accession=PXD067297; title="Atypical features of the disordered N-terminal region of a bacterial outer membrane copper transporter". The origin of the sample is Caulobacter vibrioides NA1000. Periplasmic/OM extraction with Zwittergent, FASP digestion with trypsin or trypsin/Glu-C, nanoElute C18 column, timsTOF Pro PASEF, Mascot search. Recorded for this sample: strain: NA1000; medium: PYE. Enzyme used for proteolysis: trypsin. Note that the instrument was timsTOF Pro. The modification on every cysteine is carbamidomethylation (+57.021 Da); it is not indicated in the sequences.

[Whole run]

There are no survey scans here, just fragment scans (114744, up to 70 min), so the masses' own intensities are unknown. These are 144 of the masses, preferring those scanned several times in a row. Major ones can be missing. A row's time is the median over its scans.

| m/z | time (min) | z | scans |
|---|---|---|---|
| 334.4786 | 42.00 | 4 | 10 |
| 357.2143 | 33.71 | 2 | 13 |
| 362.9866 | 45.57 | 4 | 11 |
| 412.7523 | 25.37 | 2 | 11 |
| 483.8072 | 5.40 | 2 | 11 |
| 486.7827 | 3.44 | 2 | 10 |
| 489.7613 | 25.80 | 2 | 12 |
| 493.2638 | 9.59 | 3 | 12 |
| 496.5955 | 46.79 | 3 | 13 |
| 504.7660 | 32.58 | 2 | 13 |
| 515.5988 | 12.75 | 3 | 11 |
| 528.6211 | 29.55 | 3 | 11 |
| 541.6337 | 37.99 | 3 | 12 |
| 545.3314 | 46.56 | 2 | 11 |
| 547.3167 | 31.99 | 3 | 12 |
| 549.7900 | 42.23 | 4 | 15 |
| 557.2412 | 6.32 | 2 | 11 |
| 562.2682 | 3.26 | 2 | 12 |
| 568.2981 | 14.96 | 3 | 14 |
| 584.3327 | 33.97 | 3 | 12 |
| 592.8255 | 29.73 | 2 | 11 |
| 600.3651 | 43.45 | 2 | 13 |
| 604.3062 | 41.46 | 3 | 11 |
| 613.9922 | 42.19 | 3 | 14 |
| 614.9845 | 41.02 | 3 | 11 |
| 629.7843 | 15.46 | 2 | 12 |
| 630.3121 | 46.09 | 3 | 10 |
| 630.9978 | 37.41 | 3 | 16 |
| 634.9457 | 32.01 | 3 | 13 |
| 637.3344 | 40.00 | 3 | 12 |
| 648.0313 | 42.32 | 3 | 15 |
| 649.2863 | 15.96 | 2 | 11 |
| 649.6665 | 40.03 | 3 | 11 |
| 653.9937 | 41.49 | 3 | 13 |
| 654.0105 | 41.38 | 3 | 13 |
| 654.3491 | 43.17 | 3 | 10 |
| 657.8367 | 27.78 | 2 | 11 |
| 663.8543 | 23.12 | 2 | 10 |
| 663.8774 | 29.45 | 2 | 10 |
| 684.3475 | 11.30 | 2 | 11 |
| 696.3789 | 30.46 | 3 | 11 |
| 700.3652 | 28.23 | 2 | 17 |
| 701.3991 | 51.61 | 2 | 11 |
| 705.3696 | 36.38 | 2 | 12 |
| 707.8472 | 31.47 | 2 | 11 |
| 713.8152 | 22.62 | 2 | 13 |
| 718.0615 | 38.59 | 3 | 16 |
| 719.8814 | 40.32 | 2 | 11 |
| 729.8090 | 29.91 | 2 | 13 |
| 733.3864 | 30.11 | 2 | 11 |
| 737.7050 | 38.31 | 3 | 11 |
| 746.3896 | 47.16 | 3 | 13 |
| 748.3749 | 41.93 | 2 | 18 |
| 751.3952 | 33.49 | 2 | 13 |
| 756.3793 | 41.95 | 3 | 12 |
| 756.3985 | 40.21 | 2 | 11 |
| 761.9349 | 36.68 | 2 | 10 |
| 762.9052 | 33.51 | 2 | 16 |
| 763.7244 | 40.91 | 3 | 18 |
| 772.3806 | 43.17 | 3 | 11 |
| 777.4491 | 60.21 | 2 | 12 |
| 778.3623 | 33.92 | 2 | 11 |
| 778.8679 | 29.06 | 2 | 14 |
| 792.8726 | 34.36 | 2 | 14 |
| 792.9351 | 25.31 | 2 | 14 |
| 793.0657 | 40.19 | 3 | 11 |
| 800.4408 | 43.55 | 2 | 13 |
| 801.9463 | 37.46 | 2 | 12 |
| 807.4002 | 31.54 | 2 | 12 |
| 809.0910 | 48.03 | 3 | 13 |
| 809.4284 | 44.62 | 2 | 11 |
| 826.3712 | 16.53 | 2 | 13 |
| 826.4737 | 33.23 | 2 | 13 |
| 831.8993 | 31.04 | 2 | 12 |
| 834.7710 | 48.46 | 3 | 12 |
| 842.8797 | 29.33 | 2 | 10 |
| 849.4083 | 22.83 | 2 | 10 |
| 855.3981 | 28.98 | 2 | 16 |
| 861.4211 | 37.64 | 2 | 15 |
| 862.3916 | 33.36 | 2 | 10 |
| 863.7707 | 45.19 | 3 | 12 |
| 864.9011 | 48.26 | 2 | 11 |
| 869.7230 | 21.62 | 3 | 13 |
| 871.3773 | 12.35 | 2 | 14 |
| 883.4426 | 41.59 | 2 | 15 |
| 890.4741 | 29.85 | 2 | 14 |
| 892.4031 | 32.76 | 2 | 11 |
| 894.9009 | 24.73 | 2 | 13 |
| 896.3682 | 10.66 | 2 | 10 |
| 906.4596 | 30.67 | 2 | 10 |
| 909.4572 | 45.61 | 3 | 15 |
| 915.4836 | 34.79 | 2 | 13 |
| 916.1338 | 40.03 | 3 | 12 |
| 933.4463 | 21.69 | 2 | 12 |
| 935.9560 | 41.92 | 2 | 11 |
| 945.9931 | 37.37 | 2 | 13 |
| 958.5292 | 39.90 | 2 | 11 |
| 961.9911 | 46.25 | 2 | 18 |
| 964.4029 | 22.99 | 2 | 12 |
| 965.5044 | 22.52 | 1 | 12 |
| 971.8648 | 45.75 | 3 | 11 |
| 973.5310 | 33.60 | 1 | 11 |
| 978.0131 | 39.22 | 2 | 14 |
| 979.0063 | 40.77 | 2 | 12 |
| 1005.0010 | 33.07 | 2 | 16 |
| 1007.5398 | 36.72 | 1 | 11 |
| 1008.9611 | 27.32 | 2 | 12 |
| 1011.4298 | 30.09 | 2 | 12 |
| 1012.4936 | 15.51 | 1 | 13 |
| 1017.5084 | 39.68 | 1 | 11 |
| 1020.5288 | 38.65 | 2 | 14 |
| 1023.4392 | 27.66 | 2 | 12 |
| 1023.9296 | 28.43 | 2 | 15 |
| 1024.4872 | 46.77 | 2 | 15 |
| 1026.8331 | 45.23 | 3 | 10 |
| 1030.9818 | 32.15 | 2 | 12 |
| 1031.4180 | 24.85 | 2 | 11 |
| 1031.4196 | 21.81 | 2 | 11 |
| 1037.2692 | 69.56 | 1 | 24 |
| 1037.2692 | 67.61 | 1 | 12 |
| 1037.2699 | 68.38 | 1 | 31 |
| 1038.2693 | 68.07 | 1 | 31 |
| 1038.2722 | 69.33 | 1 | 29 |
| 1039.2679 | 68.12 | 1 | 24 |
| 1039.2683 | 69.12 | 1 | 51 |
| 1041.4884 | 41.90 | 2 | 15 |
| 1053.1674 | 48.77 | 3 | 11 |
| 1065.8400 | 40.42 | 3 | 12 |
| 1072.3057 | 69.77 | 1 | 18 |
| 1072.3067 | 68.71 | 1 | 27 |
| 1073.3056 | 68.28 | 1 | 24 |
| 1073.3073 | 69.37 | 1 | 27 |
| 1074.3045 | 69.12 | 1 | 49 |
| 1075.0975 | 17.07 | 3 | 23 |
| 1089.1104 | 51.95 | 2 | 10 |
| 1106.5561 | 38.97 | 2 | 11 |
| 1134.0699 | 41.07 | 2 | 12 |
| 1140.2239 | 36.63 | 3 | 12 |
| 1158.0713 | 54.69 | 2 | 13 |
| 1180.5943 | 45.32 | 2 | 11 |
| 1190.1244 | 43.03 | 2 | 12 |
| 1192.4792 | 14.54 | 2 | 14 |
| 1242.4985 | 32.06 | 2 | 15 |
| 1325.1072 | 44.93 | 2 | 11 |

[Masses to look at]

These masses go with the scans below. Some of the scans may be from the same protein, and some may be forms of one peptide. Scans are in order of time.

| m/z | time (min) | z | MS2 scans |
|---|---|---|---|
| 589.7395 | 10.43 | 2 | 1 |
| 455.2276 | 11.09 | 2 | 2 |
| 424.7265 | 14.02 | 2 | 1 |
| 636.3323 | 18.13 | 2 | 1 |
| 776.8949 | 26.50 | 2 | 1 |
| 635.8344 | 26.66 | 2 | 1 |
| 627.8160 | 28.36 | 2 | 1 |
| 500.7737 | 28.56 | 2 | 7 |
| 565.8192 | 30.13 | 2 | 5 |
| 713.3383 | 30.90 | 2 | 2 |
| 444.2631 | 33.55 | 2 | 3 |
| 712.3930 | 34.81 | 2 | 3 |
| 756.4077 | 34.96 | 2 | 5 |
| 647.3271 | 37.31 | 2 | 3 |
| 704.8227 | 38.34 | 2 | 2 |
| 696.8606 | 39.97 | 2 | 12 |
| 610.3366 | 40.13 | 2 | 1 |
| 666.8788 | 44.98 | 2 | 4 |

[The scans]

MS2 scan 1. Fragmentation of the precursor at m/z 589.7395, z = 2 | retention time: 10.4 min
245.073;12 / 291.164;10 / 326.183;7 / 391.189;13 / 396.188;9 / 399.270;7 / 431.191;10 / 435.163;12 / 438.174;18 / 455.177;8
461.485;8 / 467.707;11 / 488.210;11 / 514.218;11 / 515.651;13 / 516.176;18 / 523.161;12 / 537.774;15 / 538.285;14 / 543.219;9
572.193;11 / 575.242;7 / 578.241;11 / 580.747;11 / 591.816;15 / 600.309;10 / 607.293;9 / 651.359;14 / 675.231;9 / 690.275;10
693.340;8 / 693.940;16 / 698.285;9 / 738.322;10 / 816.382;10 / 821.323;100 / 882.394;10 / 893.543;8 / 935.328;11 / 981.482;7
Top candidate: not identified

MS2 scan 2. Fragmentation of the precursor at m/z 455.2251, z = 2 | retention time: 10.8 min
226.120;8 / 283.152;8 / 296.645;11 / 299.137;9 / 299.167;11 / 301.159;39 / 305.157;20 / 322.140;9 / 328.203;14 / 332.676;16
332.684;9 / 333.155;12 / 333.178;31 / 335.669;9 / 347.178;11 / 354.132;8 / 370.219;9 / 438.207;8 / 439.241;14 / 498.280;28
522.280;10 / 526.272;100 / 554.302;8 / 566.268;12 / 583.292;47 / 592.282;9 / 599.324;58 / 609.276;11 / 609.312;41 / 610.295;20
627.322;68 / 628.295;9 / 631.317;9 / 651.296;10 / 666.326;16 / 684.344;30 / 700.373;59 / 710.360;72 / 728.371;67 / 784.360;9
Top candidate: SGRPQTTY [probable]
Protein: PaaI-family thioesterase (CCNA_03761, A0A0H3CFV5)
Identified fragments: 526.27 = b5, 710.36 = b7-H2O, 627.32 = b6, 728.37 = b7, 700.37 = a7, 599.32 = a6, 609.31 = b6-H2O, 301.16 = b3, 498.28 = a5, 305.16 = b6-H2O++, 610.30 = b6-NH3, 439.24 = internal GRPQ, 226.12 = internal PQ, 283.15 = b3-H2O

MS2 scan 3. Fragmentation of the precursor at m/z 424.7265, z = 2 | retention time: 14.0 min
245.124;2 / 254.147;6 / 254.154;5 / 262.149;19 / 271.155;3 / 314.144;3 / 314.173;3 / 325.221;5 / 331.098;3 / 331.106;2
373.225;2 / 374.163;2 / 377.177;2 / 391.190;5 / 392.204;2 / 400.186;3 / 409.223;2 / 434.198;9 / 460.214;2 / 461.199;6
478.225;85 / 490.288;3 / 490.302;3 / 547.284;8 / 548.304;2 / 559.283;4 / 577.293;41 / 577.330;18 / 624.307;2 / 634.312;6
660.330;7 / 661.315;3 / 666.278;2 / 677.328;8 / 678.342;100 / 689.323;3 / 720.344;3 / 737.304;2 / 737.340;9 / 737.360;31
Top candidate: GITVSESR [confident]
Protein: D-3-phosphoglycerate dehydrogenase (CCNA_03322, A0A0H3CCT7)
Identified fragments: 678.34 = y6, 478.23 = y4, 577.29 = y5, 262.15 = y2, 660.33 = y6-H2O, 254.15 = b3-H2O, 461.20 = y4-NH3, 391.19 = y3, 559.28 = y5-H2O, 661.32 = y6-NH3, 245.12 = y2-NH3, 460.21 = y4-H2O, 374.16 = y3-NH3

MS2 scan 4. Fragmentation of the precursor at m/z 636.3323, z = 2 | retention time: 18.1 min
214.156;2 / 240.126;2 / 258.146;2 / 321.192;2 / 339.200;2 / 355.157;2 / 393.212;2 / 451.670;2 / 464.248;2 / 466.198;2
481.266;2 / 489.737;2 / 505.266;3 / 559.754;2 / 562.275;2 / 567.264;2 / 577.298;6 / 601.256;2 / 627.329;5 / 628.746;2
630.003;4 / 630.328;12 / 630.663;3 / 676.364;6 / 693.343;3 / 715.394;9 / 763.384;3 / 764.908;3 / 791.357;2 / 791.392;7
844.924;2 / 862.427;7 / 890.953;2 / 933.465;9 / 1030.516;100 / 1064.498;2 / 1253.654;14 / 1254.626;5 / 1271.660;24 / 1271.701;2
Top candidate: QIPAADVSTQGGK [confident]
Protein: D-3-phosphoglycerate dehydrogenase (CCNA_03322, A0A0H3CCT7)
Identified fragments: 1030.52 = y11, 1271.66 = prec, 933.47 = y10, 791.39 = y8, 862.43 = y9, 577.30 = y6, 676.36 = y7, 627.33 = prec-H2O++, 393.21 = b4-NH3, 321.19 = b3-H2O, 339.20 = b3, 214.16 = a2, 464.25 = b5-NH3

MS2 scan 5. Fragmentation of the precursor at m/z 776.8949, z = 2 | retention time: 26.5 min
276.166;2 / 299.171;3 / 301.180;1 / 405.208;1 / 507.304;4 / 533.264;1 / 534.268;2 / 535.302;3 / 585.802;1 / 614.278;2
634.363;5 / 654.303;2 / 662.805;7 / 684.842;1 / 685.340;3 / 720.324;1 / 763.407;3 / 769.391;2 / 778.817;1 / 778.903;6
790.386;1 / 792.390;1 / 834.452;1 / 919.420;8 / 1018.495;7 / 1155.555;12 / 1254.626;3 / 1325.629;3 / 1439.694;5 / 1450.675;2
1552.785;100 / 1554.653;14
Top candidate: IANVHVEAWQETR [confident]
Protein: PaaI-family thioesterase (CCNA_03761, A0A0H3CFV5)
Identified fragments: 1552.79 = prec, 1155.56 = y9, 919.42 = y7, 1018.50 = y8, 634.36 = b6, 1439.69 = y12, 507.30 = a5, 1254.63 = y10, 299.17 = b3, 763.41 = b7, 535.30 = b5, 276.17 = y2, 684.84 = y11++, 790.39 = y6, 405.21 = y3, 834.45 = b8, 533.26 = y4

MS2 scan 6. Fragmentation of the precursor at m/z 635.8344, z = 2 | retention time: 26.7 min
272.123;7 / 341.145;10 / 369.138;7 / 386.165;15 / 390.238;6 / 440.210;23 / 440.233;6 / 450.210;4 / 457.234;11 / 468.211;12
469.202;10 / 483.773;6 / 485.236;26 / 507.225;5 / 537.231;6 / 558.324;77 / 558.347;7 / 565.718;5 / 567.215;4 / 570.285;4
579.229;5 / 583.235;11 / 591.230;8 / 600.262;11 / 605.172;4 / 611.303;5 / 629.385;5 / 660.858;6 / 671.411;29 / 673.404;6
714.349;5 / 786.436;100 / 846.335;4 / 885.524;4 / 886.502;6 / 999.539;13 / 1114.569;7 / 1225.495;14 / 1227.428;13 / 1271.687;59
Top candidate: GVDNVDIPAATAK [confident]
Protein: D-3-phosphoglycerate dehydrogenase (CCNA_03322, A0A0H3CCT7)
Identified fragments: 786.44 = y8, 558.32 = y6, 671.41 = y7, 485.24 = b5, 386.17 = b4, 999.54 = y10, 468.21 = b5-NH3, 600.26 = b6, 583.24 = b6-NH3, 1114.57 = y11, 369.14 = b4-NH3, 272.12 = b3, 390.24 = y4

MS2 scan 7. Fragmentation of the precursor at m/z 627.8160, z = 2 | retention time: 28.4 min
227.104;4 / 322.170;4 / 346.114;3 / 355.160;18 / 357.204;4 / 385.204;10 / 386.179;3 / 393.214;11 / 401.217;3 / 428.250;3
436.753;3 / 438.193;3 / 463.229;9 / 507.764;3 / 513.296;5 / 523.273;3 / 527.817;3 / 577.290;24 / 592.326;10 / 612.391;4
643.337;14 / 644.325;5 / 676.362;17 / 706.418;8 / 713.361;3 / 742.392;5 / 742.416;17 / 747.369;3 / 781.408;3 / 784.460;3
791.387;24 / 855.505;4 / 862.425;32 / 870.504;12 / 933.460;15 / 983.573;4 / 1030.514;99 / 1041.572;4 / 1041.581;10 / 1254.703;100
Compared with scan 4, the neutral mass is about 17.03 Da lighter. Recurring here: that scan's y6, y7, y8, y9, y10 and y11.
Top candidate: [Gln->pyro-Glu]-QIPAADVSTQGGK [confident]
Protein: D-3-phosphoglycerate dehydrogenase (CCNA_03322, A0A0H3CCT7)
Identified fragments: 1030.51 = y11, 862.43 = y9, 577.29 = y6, 791.39 = y8, 355.16 = internal PAAD, 676.36 = y7, 933.46 = y10, 393.21 = b4, 747.37 = b8-H2O

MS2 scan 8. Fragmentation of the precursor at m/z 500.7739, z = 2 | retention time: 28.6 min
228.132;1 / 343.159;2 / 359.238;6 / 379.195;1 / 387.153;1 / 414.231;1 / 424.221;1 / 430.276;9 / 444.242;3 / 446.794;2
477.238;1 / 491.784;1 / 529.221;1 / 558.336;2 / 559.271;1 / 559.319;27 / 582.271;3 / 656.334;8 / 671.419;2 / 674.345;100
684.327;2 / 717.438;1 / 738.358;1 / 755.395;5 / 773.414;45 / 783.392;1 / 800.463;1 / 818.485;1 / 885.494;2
Top candidate: GGLVDEAALR [confident]
Protein: D-3-phosphoglycerate dehydrogenase (CCNA_03322, A0A0H3CCT7)
Identified fragments: 674.35 = y6, 773.41 = y7, 559.32 = y5, 430.28 = y4, 656.33 = y6-H2O, 359.24 = y3, 755.40 = y7-H2O, 228.13 = b3, 424.22 = b5-H2O, 387.15 = internal DEAA

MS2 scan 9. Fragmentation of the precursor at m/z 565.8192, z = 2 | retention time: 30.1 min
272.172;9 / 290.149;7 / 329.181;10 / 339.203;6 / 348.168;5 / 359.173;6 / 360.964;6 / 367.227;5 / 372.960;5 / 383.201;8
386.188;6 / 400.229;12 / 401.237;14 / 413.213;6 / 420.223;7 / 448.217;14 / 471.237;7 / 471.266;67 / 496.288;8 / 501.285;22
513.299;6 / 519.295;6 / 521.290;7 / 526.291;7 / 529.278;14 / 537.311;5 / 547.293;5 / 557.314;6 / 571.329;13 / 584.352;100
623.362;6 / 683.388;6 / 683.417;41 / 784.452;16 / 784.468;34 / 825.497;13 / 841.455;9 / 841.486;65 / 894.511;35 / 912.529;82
Top candidate: AFAGTVIAGAPR [confident]
Protein: D-3-phosphoglycerate dehydrogenase (CCNA_03322, A0A0H3CCT7)
Identified fragments: 584.35 = y6, 912.53 = y10, 471.27 = y5, 841.49 = y9, 683.42 = y7, 894.51 = y10-H2O, 784.47 = y8, 448.22 = b5, 529.28 = b6-H2O, 400.23 = y4, 329.18 = internal AGTV, 272.17 = y2, 841.46 = b10-H2O, 383.20 = y4-NH3, 290.15 = b3, 420.22 = a5, 521.29 = y11-H2O++

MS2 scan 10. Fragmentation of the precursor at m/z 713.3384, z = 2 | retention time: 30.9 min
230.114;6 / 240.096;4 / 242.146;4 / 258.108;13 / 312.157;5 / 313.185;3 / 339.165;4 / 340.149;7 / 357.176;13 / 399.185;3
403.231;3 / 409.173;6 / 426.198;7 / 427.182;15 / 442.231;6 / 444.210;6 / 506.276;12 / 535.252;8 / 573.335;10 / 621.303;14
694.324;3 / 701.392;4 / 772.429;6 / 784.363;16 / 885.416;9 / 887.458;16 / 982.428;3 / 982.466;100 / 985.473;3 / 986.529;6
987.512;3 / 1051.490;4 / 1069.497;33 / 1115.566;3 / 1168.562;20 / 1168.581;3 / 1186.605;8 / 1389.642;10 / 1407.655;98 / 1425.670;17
Top candidate: QEVSPTYDSLMR [confident]
Protein: D-3-phosphoglycerate dehydrogenase (CCNA_03322, A0A0H3CCT7)
Identified fragments: 982.47 = y8, 1069.50 = y9, 1168.56 = y10, 1425.67 = prec, 784.36 = y6, 427.18 = b4-NH3, 621.30 = y5, 357.18 = b3, 258.11 = b2, 506.28 = y4, 885.42 = y7, 535.25 = y9++, 340.15 = b3-NH3, 426.20 = b4-H2O, 230.11 = a2, 444.21 = b4, 240.10 = b2-H2O, 339.17 = b3-H2O, 1051.49 = y9-H2O

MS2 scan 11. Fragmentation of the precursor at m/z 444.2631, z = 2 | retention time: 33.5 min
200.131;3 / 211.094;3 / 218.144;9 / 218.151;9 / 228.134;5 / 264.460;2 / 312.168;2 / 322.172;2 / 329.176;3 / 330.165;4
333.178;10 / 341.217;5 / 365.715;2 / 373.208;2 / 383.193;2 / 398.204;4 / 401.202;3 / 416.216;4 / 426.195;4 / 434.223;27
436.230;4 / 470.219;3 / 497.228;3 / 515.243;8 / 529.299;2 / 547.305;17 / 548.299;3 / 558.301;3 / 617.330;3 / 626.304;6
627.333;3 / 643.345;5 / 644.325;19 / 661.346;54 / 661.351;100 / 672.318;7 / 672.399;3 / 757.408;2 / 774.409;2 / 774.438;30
Top candidate: none found

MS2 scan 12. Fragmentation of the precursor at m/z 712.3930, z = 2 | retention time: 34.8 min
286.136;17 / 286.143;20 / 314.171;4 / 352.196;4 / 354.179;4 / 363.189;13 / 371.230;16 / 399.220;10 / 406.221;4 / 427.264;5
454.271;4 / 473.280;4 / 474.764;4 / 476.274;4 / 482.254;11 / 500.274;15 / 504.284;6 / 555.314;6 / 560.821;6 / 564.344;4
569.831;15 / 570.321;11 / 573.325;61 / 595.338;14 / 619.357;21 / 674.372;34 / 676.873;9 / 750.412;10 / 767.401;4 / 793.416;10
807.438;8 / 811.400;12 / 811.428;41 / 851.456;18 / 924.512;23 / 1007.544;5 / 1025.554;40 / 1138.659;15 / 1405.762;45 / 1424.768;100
Top candidate: ADVITLHTPLTDK [confident]
Protein: D-3-phosphoglycerate dehydrogenase (CCNA_03322, A0A0H3CCT7)
Identified fragments: 573.33 = y5, 811.43 = y7, 1025.55 = y9, 674.37 = y6, 924.51 = y8, 619.36 = y11++, 851.46 = b8, 286.14 = b3, 371.23 = a4, 569.83 = y10++, 1138.66 = y10, 500.27 = b5, 595.34 = b6-H2O, 363.19 = y3, 482.25 = b5-H2O, 793.42 = y7-H2O, 399.22 = b4, 750.41 = b7, 676.87 = y12++, 504.28 = y9-H2O++, 560.82 = y10-H2O++, 555.31 = y5-H2O, 1007.54 = y9-H2O, 352.20 = internal TLH, 476.27 = y4, 474.76 = b9++, 406.22 = y7++

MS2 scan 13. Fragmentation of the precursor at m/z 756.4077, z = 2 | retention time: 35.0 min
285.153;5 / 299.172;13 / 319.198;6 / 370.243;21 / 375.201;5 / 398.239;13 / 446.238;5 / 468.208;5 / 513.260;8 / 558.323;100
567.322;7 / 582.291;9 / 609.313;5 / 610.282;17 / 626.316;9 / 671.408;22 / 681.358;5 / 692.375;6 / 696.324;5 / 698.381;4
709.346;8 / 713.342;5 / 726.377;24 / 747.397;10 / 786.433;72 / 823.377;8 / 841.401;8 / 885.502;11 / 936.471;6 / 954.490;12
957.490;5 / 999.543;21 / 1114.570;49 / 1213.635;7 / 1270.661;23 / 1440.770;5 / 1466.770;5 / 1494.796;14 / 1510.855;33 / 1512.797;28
Compared with scan 6, the neutral mass is about 241.15 Da heavier. The peaks in common include that scan's y6, y7, y8, y10 and y11. Shifted by that mass: that scan's b3 to 513.26 (b6 here), b5 to 726.38 (b8 here), b6 to 841.40 (b9 here).
Top candidate: AGIGVDNVDIPAATAK [confident]
Protein: D-3-phosphoglycerate dehydrogenase (CCNA_03322, A0A0H3CCT7)
Identified fragments: 558.32 = y6, 786.43 = y8, 1114.57 = y11, 726.38 = b8, 1270.66 = y13, 671.41 = y7, 370.24 = a5, 999.54 = y10, 610.28 = b7-NH3, 299.17 = b4, 398.24 = b5, 954.49 = b10, 885.50 = y9, 747.40 = prec-H2O++, 513.26 = b6, 709.35 = b8-NH3, 841.40 = b9, 1213.64 = y12, 936.47 = b10-H2O, 319.20 = y3, 692.38 = y14++, 1440.77 = y15, 698.38 = a8

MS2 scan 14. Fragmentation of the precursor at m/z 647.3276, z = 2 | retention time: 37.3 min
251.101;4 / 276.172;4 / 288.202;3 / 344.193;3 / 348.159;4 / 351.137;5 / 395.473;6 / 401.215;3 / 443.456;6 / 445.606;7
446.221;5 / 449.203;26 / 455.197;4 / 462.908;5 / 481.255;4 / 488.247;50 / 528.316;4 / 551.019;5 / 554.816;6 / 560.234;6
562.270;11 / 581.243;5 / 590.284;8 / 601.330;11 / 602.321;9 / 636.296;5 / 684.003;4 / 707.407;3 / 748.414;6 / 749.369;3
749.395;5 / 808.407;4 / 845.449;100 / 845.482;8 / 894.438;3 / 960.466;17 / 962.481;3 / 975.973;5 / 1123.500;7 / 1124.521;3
Top candidate: VAYDPFLSPER [confident]
Protein: D-3-phosphoglycerate dehydrogenase (CCNA_03322, A0A0H3CCT7)
Identified fragments: 845.45 = y7, 488.25 = y4, 449.20 = b4, 960.47 = y8, 562.27 = y9++, 601.33 = y5, 401.22 = y3

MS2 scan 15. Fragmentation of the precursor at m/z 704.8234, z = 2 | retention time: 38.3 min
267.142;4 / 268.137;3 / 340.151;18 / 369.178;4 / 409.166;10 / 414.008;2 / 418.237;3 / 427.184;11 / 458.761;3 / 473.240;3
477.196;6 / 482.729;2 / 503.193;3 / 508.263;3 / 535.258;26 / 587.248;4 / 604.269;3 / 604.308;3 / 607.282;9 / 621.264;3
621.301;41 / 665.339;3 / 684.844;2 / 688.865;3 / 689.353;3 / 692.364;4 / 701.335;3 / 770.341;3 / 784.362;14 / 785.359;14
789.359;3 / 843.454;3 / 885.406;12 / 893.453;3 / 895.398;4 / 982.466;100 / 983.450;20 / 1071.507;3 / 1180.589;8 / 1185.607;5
Relative to scan 10, the neutral mass is about 17.03 Da lighter. Shared peaks include that scan's y5, y6, y7, y8 and y9++. Shifted by that mass: scan 10's b3 to 340.15, b4 to 427.18.
Top candidate: [Gln->pyro-Glu]-QEVSPTYDSLMR [probable]
Protein: D-3-phosphoglycerate dehydrogenase (CCNA_03322, A0A0H3CCT7)
Identified fragments: 982.47 = y8, 621.30 = y5, 535.26 = y9++, 340.15 = b3, 785.36 = y6 isotope, 784.36 = y6, 885.41 = y7, 427.18 = b4, 409.17 = b4-H2O, 607.28 = b6-H2O, 477.20 = internal PTYD, 770.34 = b7-H2O, 604.27 = y5-NH3, 482.73 = y8-H2O++

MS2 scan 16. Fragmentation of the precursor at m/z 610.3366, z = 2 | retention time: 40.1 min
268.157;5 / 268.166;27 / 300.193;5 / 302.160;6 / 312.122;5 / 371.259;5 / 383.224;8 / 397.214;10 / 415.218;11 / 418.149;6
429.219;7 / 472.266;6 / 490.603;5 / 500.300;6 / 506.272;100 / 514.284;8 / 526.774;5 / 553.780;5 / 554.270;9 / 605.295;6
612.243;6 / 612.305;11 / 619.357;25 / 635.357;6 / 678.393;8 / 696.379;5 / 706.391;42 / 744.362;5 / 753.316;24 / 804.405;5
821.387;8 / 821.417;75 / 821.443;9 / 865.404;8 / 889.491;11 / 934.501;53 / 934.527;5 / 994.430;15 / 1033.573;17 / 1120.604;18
Top candidate: VSVLDSIPYAR [confident]
Protein: PaaI-family thioesterase (CCNA_03761, A0A0H3CFV5)
Identified fragments: 506.27 = y4, 821.42 = y7, 934.50 = y8, 706.39 = y6, 268.17 = b3-H2O, 619.36 = y5, 1120.60 = y10, 1033.57 = y9, 415.22 = internal SVLD, 514.28 = b5, 300.19 = internal SVL

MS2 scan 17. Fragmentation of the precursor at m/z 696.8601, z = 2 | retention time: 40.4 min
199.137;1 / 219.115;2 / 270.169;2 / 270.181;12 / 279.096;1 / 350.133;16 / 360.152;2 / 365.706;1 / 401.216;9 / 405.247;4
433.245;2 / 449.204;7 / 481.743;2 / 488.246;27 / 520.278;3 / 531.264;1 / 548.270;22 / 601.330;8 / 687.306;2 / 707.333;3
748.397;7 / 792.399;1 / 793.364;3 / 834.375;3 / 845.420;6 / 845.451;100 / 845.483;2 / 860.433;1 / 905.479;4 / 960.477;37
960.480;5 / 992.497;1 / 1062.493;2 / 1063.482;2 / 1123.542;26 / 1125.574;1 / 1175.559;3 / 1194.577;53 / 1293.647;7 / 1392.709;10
Relative to scan 14, this peptide measures about 99.07 Da heavier. Recurring here: that scan's y3, y4, y5, y7 and y8. Shifted by that mass: that scan's b4 to 548.27 (b5 here).
Top candidate: VVAYDPFLSPER [confident]
Protein: D-3-phosphoglycerate dehydrogenase (CCNA_03322, A0A0H3CCT7)
Identified fragments: 845.45 = y7, 1194.58 = y10, 960.48 = y8, 488.25 = y4, 1123.54 = y9, 548.27 = b5, 350.13 = internal AYD, 270.18 = b3, 1392.71 = prec, 401.22 = y3, 601.33 = y5, 449.20 = internal VAYD, 748.40 = y6, 1293.65 = y11, 405.25 = a4, 905.48 = b8, 520.28 = a5, 433.25 = b4, 792.40 = b7, 279.10 = internal YD

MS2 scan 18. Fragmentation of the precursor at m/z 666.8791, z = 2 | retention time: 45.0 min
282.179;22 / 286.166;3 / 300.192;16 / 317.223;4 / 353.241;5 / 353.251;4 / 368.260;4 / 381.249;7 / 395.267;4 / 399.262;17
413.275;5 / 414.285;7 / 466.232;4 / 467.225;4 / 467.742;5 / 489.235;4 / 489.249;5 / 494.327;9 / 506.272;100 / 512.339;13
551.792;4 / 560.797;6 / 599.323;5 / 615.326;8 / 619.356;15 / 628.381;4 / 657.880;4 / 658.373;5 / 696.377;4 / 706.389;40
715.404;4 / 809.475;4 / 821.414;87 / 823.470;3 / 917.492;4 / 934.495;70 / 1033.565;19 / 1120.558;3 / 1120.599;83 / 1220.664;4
Relative to scan 16, the neutral mass is about 113.09 Da heavier. Shared peaks include that scan's y4, y5, y6, y7, y8, y9 and y10.
Top candidate: LVSVLDSIPYAR [confident]
Protein: PaaI-family thioesterase (CCNA_03761, A0A0H3CFV5)
Identified fragments: 506.27 = y4, 821.41 = y7, 1120.60 = y10, 934.50 = y8, 706.39 = y6, 282.18 = b3-H2O, 1033.57 = y9, 399.26 = b4, 300.19 = b3, 619.36 = y5, 512.34 = b5, 381.25 = b4-H2O, 560.80 = y10++, 489.25 = y4-NH3, 658.37 = prec-NH3++, 657.88 = prec-H2O++, 551.79 = y10-H2O++, 809.48 = b8-H2O

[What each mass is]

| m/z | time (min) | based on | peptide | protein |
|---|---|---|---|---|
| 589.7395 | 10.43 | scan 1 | not assigned | - |
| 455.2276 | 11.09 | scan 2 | SGRPQTTY | PaaI-family thioesterase (A0A0H3CFV5) |
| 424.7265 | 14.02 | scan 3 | GITVSESR | D-3-phosphoglycerate dehydrogenase (A0A0H3CCT7) |
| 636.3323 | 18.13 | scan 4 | QIPAADVSTQGGK | D-3-phosphoglycerate dehydrogenase (A0A0H3CCT7) |
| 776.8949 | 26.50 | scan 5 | IANVHVEAWQETR | PaaI-family thioesterase (A0A0H3CFV5) |
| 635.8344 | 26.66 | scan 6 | GVDNVDIPAATAK | D-3-phosphoglycerate dehydrogenase (A0A0H3CCT7) |
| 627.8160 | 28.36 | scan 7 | [Gln->pyro-Glu]-QIPAADVSTQGGK | D-3-phosphoglycerate dehydrogenase (A0A0H3CCT7) |
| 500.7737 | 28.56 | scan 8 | GGLVDEAALR | D-3-phosphoglycerate dehydrogenase (A0A0H3CCT7) |
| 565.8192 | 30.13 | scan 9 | AFAGTVIAGAPR | D-3-phosphoglycerate dehydrogenase (A0A0H3CCT7) |
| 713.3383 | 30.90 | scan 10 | QEVSPTYDSLMR | D-3-phosphoglycerate dehydrogenase (A0A0H3CCT7) |
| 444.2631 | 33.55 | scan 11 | not assigned | - |
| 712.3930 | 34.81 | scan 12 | ADVITLHTPLTDK | D-3-phosphoglycerate dehydrogenase (A0A0H3CCT7) |
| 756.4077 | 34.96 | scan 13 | AGIGVDNVDIPAATAK | D-3-phosphoglycerate dehydrogenase (A0A0H3CCT7) |
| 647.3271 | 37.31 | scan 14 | VAYDPFLSPER | D-3-phosphoglycerate dehydrogenase (A0A0H3CCT7) |
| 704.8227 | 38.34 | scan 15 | [Gln->pyro-Glu]-QEVSPTYDSLMR | D-3-phosphoglycerate dehydrogenase (A0A0H3CCT7) |
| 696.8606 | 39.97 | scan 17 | VVAYDPFLSPER | D-3-phosphoglycerate dehydrogenase (A0A0H3CCT7) |
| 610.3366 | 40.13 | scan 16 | VSVLDSIPYAR | PaaI-family thioesterase (A0A0H3CFV5) |
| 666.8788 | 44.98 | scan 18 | LVSVLDSIPYAR | PaaI-family thioesterase (A0A0H3CFV5) |

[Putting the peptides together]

- Scans 2, 5, 16 and 18: 4 peptides of PaaI-family thioesterase (CCNA_03761, A0A0H3CFV5). These scans cover residues 8-19, 90-97 and 109-121 of its 139 residues.
- Scans 3, 4, 6, 7, 8, 9, 10, 12, 13, 14, 15 and 17: 10 peptides of D-3-phosphoglycerate dehydrogenase (CCNA_03322, A0A0H3CCT7). These scans cover residues 73-88, 117-129, 168-179, 197-209, 234-243, 396-415 and 426-437 of its 526 residues.